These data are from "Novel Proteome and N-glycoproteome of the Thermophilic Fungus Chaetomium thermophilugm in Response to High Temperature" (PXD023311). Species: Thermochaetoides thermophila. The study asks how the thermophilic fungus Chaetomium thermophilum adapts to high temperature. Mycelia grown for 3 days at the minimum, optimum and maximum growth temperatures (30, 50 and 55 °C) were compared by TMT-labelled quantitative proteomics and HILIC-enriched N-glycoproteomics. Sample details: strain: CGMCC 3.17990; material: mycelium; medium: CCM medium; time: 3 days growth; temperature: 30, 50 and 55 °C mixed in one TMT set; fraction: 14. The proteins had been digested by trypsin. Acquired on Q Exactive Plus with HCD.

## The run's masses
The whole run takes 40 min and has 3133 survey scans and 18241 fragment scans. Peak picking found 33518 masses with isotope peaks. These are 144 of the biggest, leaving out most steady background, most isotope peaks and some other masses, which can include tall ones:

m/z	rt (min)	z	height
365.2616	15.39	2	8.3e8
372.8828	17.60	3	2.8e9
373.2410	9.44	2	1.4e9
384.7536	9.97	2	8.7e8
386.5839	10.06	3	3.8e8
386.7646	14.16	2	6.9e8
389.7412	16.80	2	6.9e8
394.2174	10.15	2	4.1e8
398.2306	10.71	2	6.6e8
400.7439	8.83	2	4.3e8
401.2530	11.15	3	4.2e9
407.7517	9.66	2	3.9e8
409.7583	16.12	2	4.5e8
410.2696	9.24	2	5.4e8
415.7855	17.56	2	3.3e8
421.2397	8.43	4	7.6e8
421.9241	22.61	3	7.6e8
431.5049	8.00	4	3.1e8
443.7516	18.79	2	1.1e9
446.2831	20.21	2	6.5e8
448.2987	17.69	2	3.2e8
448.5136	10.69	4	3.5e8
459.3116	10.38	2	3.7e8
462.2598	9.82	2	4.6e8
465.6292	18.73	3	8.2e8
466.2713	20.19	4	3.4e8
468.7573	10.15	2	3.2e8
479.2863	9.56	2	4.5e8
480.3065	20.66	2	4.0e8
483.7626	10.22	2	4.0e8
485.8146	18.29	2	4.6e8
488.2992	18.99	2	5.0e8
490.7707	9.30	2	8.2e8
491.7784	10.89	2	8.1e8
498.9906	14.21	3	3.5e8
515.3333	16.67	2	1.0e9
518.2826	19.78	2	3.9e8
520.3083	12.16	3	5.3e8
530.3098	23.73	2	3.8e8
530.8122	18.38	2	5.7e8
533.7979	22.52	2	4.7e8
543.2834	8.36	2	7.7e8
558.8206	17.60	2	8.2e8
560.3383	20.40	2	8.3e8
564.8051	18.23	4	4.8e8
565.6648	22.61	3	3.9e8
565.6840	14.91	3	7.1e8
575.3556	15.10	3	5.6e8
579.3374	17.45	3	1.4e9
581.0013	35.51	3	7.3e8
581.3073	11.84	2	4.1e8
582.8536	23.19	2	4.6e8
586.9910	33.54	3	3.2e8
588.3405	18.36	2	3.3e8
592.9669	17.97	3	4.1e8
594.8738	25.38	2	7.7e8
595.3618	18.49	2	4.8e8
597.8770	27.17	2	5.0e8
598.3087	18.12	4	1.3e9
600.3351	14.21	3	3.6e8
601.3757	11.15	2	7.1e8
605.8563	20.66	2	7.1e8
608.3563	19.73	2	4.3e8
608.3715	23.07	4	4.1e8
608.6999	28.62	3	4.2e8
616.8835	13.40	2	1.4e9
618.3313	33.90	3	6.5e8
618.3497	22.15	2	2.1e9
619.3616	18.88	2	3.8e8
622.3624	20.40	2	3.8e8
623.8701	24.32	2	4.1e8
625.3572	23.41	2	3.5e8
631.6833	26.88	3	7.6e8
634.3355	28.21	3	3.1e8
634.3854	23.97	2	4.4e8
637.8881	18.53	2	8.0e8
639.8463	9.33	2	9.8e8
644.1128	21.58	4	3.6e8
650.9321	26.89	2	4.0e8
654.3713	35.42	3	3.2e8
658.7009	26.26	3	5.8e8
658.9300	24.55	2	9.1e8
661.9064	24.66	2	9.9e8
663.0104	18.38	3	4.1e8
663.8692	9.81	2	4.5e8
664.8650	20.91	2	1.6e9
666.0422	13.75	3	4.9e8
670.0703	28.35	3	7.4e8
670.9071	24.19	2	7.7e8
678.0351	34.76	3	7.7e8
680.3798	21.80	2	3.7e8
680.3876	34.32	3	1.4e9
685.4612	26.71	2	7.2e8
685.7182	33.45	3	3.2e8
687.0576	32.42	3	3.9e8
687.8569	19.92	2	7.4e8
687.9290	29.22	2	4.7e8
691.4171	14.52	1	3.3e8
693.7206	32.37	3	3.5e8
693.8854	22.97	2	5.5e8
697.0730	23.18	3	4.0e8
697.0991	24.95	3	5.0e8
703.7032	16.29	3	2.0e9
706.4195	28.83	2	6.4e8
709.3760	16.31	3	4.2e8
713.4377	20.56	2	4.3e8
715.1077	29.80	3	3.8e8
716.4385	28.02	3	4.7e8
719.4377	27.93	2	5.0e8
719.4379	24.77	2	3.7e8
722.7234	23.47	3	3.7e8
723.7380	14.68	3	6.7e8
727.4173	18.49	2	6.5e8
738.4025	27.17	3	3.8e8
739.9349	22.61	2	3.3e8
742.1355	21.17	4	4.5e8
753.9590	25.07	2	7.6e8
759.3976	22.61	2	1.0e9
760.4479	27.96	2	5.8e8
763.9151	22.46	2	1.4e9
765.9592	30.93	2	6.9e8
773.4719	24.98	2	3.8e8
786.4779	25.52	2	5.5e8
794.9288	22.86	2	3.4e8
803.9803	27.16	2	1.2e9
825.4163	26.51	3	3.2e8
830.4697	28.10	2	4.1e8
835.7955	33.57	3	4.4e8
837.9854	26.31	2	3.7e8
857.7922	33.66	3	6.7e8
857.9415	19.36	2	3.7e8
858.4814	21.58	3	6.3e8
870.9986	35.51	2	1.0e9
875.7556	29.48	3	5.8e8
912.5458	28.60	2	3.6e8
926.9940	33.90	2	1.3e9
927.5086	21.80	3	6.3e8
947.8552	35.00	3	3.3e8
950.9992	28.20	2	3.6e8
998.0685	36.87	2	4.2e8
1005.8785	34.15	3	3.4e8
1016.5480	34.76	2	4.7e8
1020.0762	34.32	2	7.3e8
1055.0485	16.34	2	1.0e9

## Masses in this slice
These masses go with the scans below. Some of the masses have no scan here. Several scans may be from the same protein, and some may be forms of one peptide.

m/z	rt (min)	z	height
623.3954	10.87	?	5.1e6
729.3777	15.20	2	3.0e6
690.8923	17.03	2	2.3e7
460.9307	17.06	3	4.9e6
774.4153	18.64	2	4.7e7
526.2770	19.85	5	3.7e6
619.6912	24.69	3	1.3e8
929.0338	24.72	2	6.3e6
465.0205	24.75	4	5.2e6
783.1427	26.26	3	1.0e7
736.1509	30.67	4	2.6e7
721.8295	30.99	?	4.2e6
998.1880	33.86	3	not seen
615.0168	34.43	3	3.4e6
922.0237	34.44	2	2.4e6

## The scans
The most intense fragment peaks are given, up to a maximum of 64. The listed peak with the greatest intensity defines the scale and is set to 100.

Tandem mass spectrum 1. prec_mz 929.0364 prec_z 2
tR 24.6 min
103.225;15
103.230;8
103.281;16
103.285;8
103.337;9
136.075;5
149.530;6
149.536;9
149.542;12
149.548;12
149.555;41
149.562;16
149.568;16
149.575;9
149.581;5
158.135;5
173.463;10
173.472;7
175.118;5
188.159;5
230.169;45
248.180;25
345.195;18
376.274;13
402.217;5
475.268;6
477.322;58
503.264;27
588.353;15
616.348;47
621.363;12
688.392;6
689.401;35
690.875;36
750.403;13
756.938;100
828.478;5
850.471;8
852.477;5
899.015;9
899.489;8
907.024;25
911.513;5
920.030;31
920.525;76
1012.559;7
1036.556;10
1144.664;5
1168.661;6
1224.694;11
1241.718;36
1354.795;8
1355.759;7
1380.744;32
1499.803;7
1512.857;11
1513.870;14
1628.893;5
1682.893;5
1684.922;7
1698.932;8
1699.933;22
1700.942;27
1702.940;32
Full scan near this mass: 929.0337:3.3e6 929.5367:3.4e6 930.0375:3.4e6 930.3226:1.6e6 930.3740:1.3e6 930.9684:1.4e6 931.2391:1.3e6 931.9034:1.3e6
Peak labels:
| m/z | ion |
|---|---|
| 376.274 | y1 |
| 477.322 | y2 |
| 689.401 | y4 |
| 1144.664 | y7 |
| 1241.718 | y8 |
| 621.363 | y8 2+ |
| 1354.795 | y9 |
| 1512.857 | y11 |
| 756.938 | y11 2+ |
| 345.195 | b1 |
| 402.217 | b2 |
| 503.264 | b3 |
| 616.348 | b4 |
| 1012.559 | b7 |
| 1168.661 | b8 |
| 1380.744 | b10 |
| 690.875 | b10 2+ |
| 828.478 | y5-NH3 |
| 1224.694 | y8-NH3 |
| 475.268 | a3 |
| 588.353 | a4 |
| 920.030 | p-H2O 2+ |
| 920.525 | p-NH3 2+ |
| 230.169 | cleaved tag |
| 1513.870 | y11 13C |
Ranking: {"[TMT6plex]-DGTLPWLRPDTK[TMT6plex]": 0.99}
Source protein: S-adenosylmethionine synthase (CTHT_0009260, G0S098, Chaetomium thermophilum)

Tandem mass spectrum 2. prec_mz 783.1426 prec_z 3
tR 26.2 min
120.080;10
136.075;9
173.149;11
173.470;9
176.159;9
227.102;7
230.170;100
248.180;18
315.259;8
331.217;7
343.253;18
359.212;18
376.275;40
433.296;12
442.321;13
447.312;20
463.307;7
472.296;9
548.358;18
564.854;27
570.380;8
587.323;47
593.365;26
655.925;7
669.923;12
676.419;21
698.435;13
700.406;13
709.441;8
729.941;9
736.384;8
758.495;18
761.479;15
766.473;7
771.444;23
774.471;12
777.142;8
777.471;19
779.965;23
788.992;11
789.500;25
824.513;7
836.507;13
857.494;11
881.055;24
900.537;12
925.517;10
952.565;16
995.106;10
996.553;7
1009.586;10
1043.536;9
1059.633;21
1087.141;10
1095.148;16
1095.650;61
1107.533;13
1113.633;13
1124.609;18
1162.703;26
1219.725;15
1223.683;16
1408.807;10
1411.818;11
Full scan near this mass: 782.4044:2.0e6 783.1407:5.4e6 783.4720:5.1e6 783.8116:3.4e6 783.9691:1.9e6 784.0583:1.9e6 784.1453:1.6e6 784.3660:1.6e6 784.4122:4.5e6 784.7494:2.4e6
Peak labels: none
Ranking: not identified

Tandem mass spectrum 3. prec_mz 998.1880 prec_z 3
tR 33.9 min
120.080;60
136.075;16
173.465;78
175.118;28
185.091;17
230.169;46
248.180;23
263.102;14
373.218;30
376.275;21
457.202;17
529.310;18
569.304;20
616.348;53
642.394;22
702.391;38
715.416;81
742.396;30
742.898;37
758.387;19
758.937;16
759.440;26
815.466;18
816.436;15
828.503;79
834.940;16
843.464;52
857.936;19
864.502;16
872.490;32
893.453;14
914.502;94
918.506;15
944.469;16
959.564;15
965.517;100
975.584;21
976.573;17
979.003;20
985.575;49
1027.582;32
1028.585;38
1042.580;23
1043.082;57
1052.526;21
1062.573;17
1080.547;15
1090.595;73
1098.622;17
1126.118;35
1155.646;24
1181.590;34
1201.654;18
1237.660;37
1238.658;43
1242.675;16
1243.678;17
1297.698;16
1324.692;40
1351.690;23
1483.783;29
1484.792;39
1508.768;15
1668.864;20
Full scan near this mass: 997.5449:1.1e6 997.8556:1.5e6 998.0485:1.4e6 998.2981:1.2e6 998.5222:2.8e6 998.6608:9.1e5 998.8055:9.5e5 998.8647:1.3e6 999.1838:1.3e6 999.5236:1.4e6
Peak labels:
| m/z | ion |
|---|---|
| 175.118 | y1 |
| 642.394 | y6 |
| 843.464 | y8 |
| 914.502 | y9 |
| 1027.582 | y10 |
| 1098.622 | y11 |
| 1155.646 | y12 |
| 1242.675 | y13 |
| 1483.783 | y16 |
| 742.396 | y16 2+ |
| 616.348 | b4 |
| 715.416 | b5 |
| 828.503 | b6 |
| 1090.595 | b8 |
| 1237.660 | b9 |
| 1324.692 | b10 |
| 1508.768 | b12 |
| 457.202 | PGSSGA internal |
| 120.080 | imm. F |
| 230.169 | cleaved tag |
| 742.898 | y16 2+ 13C |
| 1028.585 | y10 13C |
| 1238.658 | b9 13C |
| 1243.678 | y13 13C |
| 1484.792 | y16 13C |
Ranking: {"[TMT6plex]-TLGDVIFDFSPSPGSSGAIASNSPAVLR selected as M+1": 0.99}
Source protein: Nucleotide exchange factor SIL1 (CTHT_0009150, G0S087, Chaetomium thermophilum)

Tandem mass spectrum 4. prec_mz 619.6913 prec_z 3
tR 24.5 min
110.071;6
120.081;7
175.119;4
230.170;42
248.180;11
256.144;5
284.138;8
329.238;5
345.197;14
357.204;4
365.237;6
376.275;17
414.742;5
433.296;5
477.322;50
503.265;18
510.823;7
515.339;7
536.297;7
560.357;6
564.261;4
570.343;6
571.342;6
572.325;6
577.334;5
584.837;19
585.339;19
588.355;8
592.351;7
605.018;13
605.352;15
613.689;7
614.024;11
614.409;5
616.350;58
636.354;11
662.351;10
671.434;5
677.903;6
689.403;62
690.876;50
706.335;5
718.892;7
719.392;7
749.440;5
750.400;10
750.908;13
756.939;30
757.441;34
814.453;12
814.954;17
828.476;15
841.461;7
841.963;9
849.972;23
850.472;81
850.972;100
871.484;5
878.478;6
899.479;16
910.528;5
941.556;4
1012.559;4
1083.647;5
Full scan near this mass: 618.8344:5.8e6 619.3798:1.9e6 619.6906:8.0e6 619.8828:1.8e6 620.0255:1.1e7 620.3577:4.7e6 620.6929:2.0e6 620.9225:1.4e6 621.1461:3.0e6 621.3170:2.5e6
Same neutral mass as scan 1, in a different charge state and at about the same time. The peaks in common include that scan's b3, b4, b7, b10 2+, y1, y2, y4 and y11 2+.
Peak labels:
| m/z | ion |
|---|---|
| 376.275 | y1 |
| 477.322 | y2 |
| 592.351 | y3 |
| 689.403 | y4 |
| 677.903 | y9 2+ |
| 756.939 | y11 2+ |
| 345.197 | b1 |
| 503.265 | b3 |
| 616.350 | b4 |
| 899.479 | b6 |
| 1012.559 | b7 |
| 584.837 | b8 2+ |
| 690.876 | b10 2+ |
| 828.476 | y5-NH3 |
| 414.742 | y5-NH3 2+ |
| 941.556 | y6-NH3 |
| 588.355 | a4 |
| 871.484 | a6 |
| 613.689 | p-H2O 3+ |
| 230.170 | cleaved tag |
| 585.339 | b8 2+ 13C |
| 614.024 | p-H2O 3+ 13C |
| 757.441 | y11 2+ 13C |
Ranking: {"[TMT6plex]-DGTLPWLRPDTK[TMT6plex]": 0.99}
Source protein: S-adenosylmethionine synthase (CTHT_0009260, G0S098, Chaetomium thermophilum)

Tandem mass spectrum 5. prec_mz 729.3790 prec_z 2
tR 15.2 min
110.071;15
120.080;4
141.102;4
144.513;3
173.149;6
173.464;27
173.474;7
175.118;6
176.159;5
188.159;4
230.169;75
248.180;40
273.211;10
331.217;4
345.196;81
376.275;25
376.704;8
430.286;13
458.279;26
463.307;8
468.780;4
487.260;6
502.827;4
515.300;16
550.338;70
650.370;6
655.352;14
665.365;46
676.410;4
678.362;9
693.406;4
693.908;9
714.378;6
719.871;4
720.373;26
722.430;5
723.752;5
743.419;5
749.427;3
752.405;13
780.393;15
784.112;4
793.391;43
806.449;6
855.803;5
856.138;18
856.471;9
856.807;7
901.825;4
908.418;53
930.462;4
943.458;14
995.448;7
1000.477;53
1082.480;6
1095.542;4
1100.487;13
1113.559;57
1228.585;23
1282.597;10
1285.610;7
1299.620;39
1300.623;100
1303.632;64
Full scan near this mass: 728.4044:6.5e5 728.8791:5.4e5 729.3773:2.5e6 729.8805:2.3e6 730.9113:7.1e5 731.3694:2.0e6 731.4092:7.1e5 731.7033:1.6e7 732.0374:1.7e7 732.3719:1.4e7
Peak labels:
| m/z | ion |
|---|---|
| 376.275 | y1 |
| 463.307 | y2 |
| 550.338 | y3 |
| 665.365 | y4 |
| 780.393 | y5 |
| 943.458 | y6 |
| 1000.477 | y7 |
| 1113.559 | y8 |
| 345.196 | b1 |
| 458.279 | b2 |
| 515.300 | b3 |
| 678.362 | b4 |
| 793.391 | b5 |
| 908.418 | b6 |
| 995.448 | b7 |
| 1082.480 | b8 |
| 1095.542 | y8-H2O |
| 430.286 | a2 |
| 650.370 | a4 |
| 720.373 | p-H2O 2+ |
| 230.169 | cleaved tag |
Ranking: {"[TMT6plex]-DIGYDDSSK[TMT6plex]": 0.99}
Source protein: S-adenosylmethionine synthase (CTHT_0009260, G0S098, Chaetomium thermophilum)

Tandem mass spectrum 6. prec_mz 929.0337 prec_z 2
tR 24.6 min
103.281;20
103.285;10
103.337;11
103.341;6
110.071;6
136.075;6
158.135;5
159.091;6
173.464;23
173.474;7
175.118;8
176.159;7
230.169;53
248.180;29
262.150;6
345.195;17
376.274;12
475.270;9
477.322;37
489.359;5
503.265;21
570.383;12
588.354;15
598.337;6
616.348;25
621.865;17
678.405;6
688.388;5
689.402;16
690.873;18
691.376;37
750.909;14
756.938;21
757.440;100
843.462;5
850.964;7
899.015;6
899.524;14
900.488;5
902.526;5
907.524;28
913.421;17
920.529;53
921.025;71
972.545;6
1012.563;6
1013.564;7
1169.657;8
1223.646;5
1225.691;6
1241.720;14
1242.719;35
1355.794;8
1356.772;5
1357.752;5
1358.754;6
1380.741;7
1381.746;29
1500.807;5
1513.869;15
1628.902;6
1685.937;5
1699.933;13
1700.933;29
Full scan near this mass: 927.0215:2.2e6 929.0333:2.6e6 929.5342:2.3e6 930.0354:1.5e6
Same neutral mass as scan 4, in a different charge state and at about the same time. Shared peaks include that scan's b3, b4, b7, b10 2+, y1, y2, y4 and y11 2+.
Peak labels:
| m/z | ion |
|---|---|
| 376.274 | y1 |
| 477.322 | y2 |
| 689.402 | y4 |
| 1241.720 | y8 |
| 756.938 | y11 2+ |
| 345.195 | b1 |
| 503.265 | b3 |
| 616.348 | b4 |
| 1012.563 | b7 |
| 1380.741 | b10 |
| 690.873 | b10 2+ |
| 598.337 | b4-H2O |
| 475.270 | a3 |
| 588.354 | a4 |
| 159.091 | imm. W |
| 230.169 | cleaved tag |
| 1013.564 | b7 13C |
Ranking: {"[TMT6plex]-DGTLPWLRPDTK[TMT6plex]": 0.99}
Source protein: S-adenosylmethionine synthase (CTHT_0009260, G0S098, Chaetomium thermophilum)

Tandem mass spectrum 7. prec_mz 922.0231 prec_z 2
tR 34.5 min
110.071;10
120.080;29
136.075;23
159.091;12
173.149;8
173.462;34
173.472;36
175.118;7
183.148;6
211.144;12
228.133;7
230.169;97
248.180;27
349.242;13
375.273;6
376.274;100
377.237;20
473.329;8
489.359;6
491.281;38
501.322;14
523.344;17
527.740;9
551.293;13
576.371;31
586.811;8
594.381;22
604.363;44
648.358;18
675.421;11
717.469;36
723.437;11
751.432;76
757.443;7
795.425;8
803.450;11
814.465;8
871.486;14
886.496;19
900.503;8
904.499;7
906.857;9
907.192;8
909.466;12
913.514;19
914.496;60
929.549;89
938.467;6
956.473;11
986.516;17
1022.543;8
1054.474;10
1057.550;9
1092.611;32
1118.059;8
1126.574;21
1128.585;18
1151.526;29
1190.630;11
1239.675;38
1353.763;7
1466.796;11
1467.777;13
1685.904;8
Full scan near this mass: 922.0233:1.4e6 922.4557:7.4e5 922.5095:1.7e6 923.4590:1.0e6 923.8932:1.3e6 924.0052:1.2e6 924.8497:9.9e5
Peak labels:
| m/z | ion |
|---|---|
| 376.274 | y1 |
| 717.469 | y4 |
| 929.549 | y6 |
| 1092.611 | y7 |
| 1466.796 | y10 |
| 377.237 | b1 |
| 491.281 | b2 |
| 604.363 | b3 |
| 751.432 | b4 |
| 914.496 | b5 |
| 1126.574 | b7 |
| 1467.777 | b10 |
| 349.242 | a1 |
| 576.371 | a3 |
| 723.437 | a4 |
| 886.496 | a5 |
| 913.514 | p-NH3 2+ |
| 228.133 | NI internal |
| 120.080 | imm. F |
| 136.075 | imm. Y |
| 230.169 | cleaved tag |
Ranking: {"[TMT6plex]-FNIFYPDLIDK[TMT6plex]": 0.99}
Source protein: Splicing factor Cactin (CTHT_0074270, G0SI28, Chaetomium thermophilum)

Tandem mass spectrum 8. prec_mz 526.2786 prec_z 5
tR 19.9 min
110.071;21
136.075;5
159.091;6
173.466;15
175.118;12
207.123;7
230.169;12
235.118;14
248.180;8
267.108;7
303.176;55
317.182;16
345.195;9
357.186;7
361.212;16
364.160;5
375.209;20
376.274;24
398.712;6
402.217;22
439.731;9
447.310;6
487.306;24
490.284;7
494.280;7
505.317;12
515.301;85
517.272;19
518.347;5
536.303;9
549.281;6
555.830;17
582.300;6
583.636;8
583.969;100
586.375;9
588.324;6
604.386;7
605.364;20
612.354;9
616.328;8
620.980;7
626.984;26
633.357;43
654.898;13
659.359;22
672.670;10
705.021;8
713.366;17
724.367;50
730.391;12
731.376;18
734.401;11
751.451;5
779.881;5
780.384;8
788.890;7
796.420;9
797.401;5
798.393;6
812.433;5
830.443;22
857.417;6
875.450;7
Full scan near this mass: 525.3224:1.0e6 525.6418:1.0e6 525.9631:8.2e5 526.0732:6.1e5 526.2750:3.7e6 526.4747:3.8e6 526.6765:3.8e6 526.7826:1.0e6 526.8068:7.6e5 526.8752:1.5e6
Peak labels: none
Ranking: not identified

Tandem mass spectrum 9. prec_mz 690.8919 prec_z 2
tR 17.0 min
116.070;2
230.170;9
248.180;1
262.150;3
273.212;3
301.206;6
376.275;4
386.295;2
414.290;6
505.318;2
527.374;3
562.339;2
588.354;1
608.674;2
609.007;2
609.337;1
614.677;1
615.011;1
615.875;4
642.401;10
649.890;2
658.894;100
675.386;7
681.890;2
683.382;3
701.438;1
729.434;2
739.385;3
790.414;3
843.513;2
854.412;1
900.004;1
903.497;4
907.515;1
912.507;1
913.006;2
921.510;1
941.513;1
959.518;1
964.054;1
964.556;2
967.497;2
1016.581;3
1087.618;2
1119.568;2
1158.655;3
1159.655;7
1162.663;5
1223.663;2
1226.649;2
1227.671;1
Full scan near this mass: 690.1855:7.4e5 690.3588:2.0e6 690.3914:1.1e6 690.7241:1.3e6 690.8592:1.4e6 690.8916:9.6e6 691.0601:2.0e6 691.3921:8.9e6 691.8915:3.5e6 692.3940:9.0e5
Peak labels:
| m/z | ion |
|---|---|
| 376.275 | y1 |
| 505.318 | y2 |
| 739.385 | y4 |
| 854.412 | y5 |
| 967.497 | y6 |
| 301.206 | b1 |
| 414.290 | b2 |
| 527.374 | b3 |
| 642.401 | b4 |
| 729.434 | b5 |
| 588.354 | y3-CH4SO |
| 675.386 | y4-CH4SO |
| 790.414 | y5-CH4SO |
| 903.497 | y6-CH4SO |
| 1016.581 | y7-CH4SO |
| 941.513 | b7-CH4SO |
| 273.212 | a1 |
| 386.295 | a2 |
| 701.438 | a5 |
| 658.894 | p-CH4SO 2+ |
| 681.890 | p-H2O 2+ |
| 230.170 | cleaved tag |
Ranking: {"[TMT6plex]-AILDSM[Oxidation]EK[TMT6plex]": 0.99}
Source protein: Isocitrate dehydrogenase [NAD] subunit 1, mitochondrial (CTHT_0055800, G0SC38, Chaetomium thermophilum)

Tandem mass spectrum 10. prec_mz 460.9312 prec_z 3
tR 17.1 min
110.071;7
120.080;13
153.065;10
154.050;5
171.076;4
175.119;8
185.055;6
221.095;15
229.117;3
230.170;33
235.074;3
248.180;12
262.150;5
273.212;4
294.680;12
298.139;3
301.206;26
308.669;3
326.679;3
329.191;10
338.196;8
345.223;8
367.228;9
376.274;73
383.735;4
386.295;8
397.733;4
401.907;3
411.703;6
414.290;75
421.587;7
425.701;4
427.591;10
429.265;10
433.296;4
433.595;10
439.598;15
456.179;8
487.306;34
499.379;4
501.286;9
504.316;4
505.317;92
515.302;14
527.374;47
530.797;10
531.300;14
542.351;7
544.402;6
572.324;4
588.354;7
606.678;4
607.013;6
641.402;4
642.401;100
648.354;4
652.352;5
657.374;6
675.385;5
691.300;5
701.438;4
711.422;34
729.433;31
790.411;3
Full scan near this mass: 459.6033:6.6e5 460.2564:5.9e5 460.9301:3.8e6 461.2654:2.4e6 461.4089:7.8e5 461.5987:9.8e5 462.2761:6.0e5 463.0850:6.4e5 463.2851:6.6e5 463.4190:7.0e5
The same neutral mass as scan 9, at another charge and at about the same time. Recurring here: that scan's b1, b2, b3, b4, b5, y1 and y2.
Peak labels:
| m/z | ion |
|---|---|
| 376.274 | y1 |
| 505.317 | y2 |
| 652.352 | y3 |
| 326.679 | y3 2+ |
| 301.206 | b1 |
| 414.290 | b2 |
| 527.374 | b3 |
| 642.401 | b4 |
| 729.433 | b5 |
| 487.306 | y2-H2O |
| 588.354 | y3-CH4SO |
| 294.680 | y3-CH4SO 2+ |
| 675.385 | y4-CH4SO |
| 790.411 | y5-CH4SO |
| 711.422 | b5-H2O |
| 273.212 | a1 |
| 386.295 | a2 |
| 499.379 | a3 |
| 701.438 | a5 |
| 439.598 | p-CH4SO 3+ |
| 229.117 | LD internal |
| 235.074 | SM[Oxidation] internal |
| 230.170 | cleaved tag |
Ranking: {"[TMT6plex]-AILDSM[Oxidation]EK[TMT6plex]": 0.99}
Source protein: Isocitrate dehydrogenase [NAD] subunit 1, mitochondrial (CTHT_0055800, G0SC38, Chaetomium thermophilum)

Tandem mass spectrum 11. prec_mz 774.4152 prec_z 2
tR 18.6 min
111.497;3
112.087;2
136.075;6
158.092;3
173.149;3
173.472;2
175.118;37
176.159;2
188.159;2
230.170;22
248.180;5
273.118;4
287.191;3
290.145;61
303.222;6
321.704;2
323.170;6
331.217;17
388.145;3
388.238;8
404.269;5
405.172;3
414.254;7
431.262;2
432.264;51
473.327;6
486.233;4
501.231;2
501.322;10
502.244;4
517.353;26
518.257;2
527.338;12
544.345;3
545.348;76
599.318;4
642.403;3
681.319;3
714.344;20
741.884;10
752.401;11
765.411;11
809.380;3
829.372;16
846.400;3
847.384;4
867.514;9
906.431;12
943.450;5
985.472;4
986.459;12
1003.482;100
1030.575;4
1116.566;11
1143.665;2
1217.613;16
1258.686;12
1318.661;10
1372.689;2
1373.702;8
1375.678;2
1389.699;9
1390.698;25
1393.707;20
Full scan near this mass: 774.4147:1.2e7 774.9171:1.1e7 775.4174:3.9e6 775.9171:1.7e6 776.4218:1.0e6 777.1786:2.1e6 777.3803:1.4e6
Peak labels:
| m/z | ion |
|---|---|
| 175.118 | y1 |
| 290.145 | y2 |
| 405.172 | y3 |
| 518.257 | y4 |
| 681.319 | y5 |
| 809.380 | y6 |
| 906.431 | y7 |
| 1003.482 | y8 |
| 502.244 | y8 2+ |
| 1116.566 | y9 |
| 1217.613 | y10 |
| 331.217 | b1 |
| 432.264 | b2 |
| 545.348 | b3 |
| 642.403 | b4 |
| 867.514 | b6 |
| 1030.575 | b7 |
| 1143.665 | b8 |
| 1258.686 | b9 |
| 1373.702 | b10 |
| 158.092 | y1-NH3 |
| 273.118 | y2-NH3 |
| 388.145 | y3-NH3 |
| 501.231 | y4-NH3 |
| 985.472 | y8-H2O |
| 986.459 | y8-NH3 |
| 414.254 | b2-H2O |
| 527.338 | b3-H2O |
| 303.222 | a1 |
| 404.269 | a2 |
| 517.353 | a3 |
| 765.411 | p-H2O 2+ |
| 323.170 | PPQ internal |
| 486.233 | PPQY internal |
| 599.318 | PPQYL internal |
| 714.344 | PPQYLD internal |
| 112.087 | imm. R-NH3 |
| 136.075 | imm. Y |
| 230.170 | cleaved tag |
Ranking: {"[TMT6plex]-TTIPPQYLDDR": 0.99}
Source protein: S-adenosylmethionine synthase (CTHT_0009260, G0S098, Chaetomium thermophilum)

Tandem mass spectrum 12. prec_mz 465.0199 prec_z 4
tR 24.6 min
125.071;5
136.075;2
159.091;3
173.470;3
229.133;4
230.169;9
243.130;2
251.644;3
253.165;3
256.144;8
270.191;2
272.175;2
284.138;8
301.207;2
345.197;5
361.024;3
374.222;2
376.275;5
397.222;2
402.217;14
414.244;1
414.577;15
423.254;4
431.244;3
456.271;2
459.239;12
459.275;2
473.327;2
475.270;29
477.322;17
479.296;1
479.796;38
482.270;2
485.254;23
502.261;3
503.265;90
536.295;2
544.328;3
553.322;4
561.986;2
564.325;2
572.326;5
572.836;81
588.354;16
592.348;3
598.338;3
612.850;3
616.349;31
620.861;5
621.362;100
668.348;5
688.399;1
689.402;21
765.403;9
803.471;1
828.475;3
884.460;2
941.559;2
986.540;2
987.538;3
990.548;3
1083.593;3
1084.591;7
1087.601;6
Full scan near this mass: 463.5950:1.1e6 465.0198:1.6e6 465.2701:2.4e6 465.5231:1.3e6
The same neutral mass as scan 4, at another charge and at about the same time. Recurring here: that scan's b1, b3, b4, y1, y2, y3 and y4.
Peak labels:
| m/z | ion |
|---|---|
| 376.275 | y1 |
| 477.322 | y2 |
| 592.348 | y3 |
| 689.402 | y4 |
| 423.254 | y5 2+ |
| 479.796 | y6 2+ |
| 572.836 | y7 2+ |
| 621.362 | y8 2+ |
| 414.577 | y8 3+ |
| 345.197 | b1 |
| 402.217 | b2 |
| 503.265 | b3 |
| 616.349 | b4 |
| 828.475 | y5-NH3 |
| 941.559 | y6-NH3 |
| 564.325 | y7-NH3 2+ |
| 612.850 | y8-NH3 2+ |
| 485.254 | b3-H2O |
| 598.338 | b4-H2O |
| 374.222 | a2 |
| 475.270 | a3 |
| 588.354 | a4 |
| 256.144 | PW-CO internal |
| 270.191 | LR internal |
| 284.138 | PW internal |
| 397.222 | LPW internal |
| 456.271 | WLR internal |
| 482.270 | LRPD internal |
| 553.322 | PWLR internal |
| 765.403 | PWLRPD internal |
| 159.091 | imm. W |
| 230.169 | cleaved tag |
Ranking: {"[TMT6plex]-DGTLPWLRPDTK[TMT6plex]": 0.99}
Source protein: S-adenosylmethionine synthase (CTHT_0009260, G0S098, Chaetomium thermophilum)

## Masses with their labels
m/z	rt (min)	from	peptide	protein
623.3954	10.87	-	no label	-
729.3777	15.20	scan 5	[TMT6plex]-DIGYDDSSK[TMT6plex]	S-adenosylmethionine synthase (G0S098)
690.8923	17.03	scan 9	[TMT6plex]-AILDSM[Oxidation]EK[TMT6plex]	Isocitrate dehydrogenase [NAD] subunit 1, mitochondrial (G0SC38)
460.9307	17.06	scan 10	[TMT6plex]-AILDSM[Oxidation]EK[TMT6plex]	Isocitrate dehydrogenase [NAD] subunit 1, mitochondrial (G0SC38)
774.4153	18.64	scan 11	[TMT6plex]-TTIPPQYLDDR	S-adenosylmethionine synthase (G0S098)
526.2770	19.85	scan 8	no label	-
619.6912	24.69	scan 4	[TMT6plex]-DGTLPWLRPDTK[TMT6plex]	S-adenosylmethionine synthase (G0S098)
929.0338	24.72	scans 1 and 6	[TMT6plex]-DGTLPWLRPDTK[TMT6plex]	S-adenosylmethionine synthase (G0S098)
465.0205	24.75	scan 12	[TMT6plex]-DGTLPWLRPDTK[TMT6plex]	S-adenosylmethionine synthase (G0S098)
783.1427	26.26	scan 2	no label	-
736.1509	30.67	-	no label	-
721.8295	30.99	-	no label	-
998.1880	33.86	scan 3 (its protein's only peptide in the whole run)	[TMT6plex]-TLGDVIFDFSPSPGSSGAIASNSPAVLR selected as M+1	Nucleotide exchange factor SIL1 (G0S087) (rests on one peptide)
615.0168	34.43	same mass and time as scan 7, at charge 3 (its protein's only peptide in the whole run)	[TMT6plex]-FNIFYPDLIDK[TMT6plex]	Splicing factor Cactin (G0SI28) (rests on one peptide)
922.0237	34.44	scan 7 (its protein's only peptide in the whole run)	[TMT6plex]-FNIFYPDLIDK[TMT6plex]	Splicing factor Cactin (G0SI28) (rests on one peptide)

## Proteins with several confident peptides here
- Scans 1, 4, 5, 6, 11 and 12: 3 peptides of S-adenosylmethionine synthase (CTHT_0009260, G0S098, Chaetomium thermophilum). These scans cover residues 92-100, 173-184 and 232-242 of its 399 residues.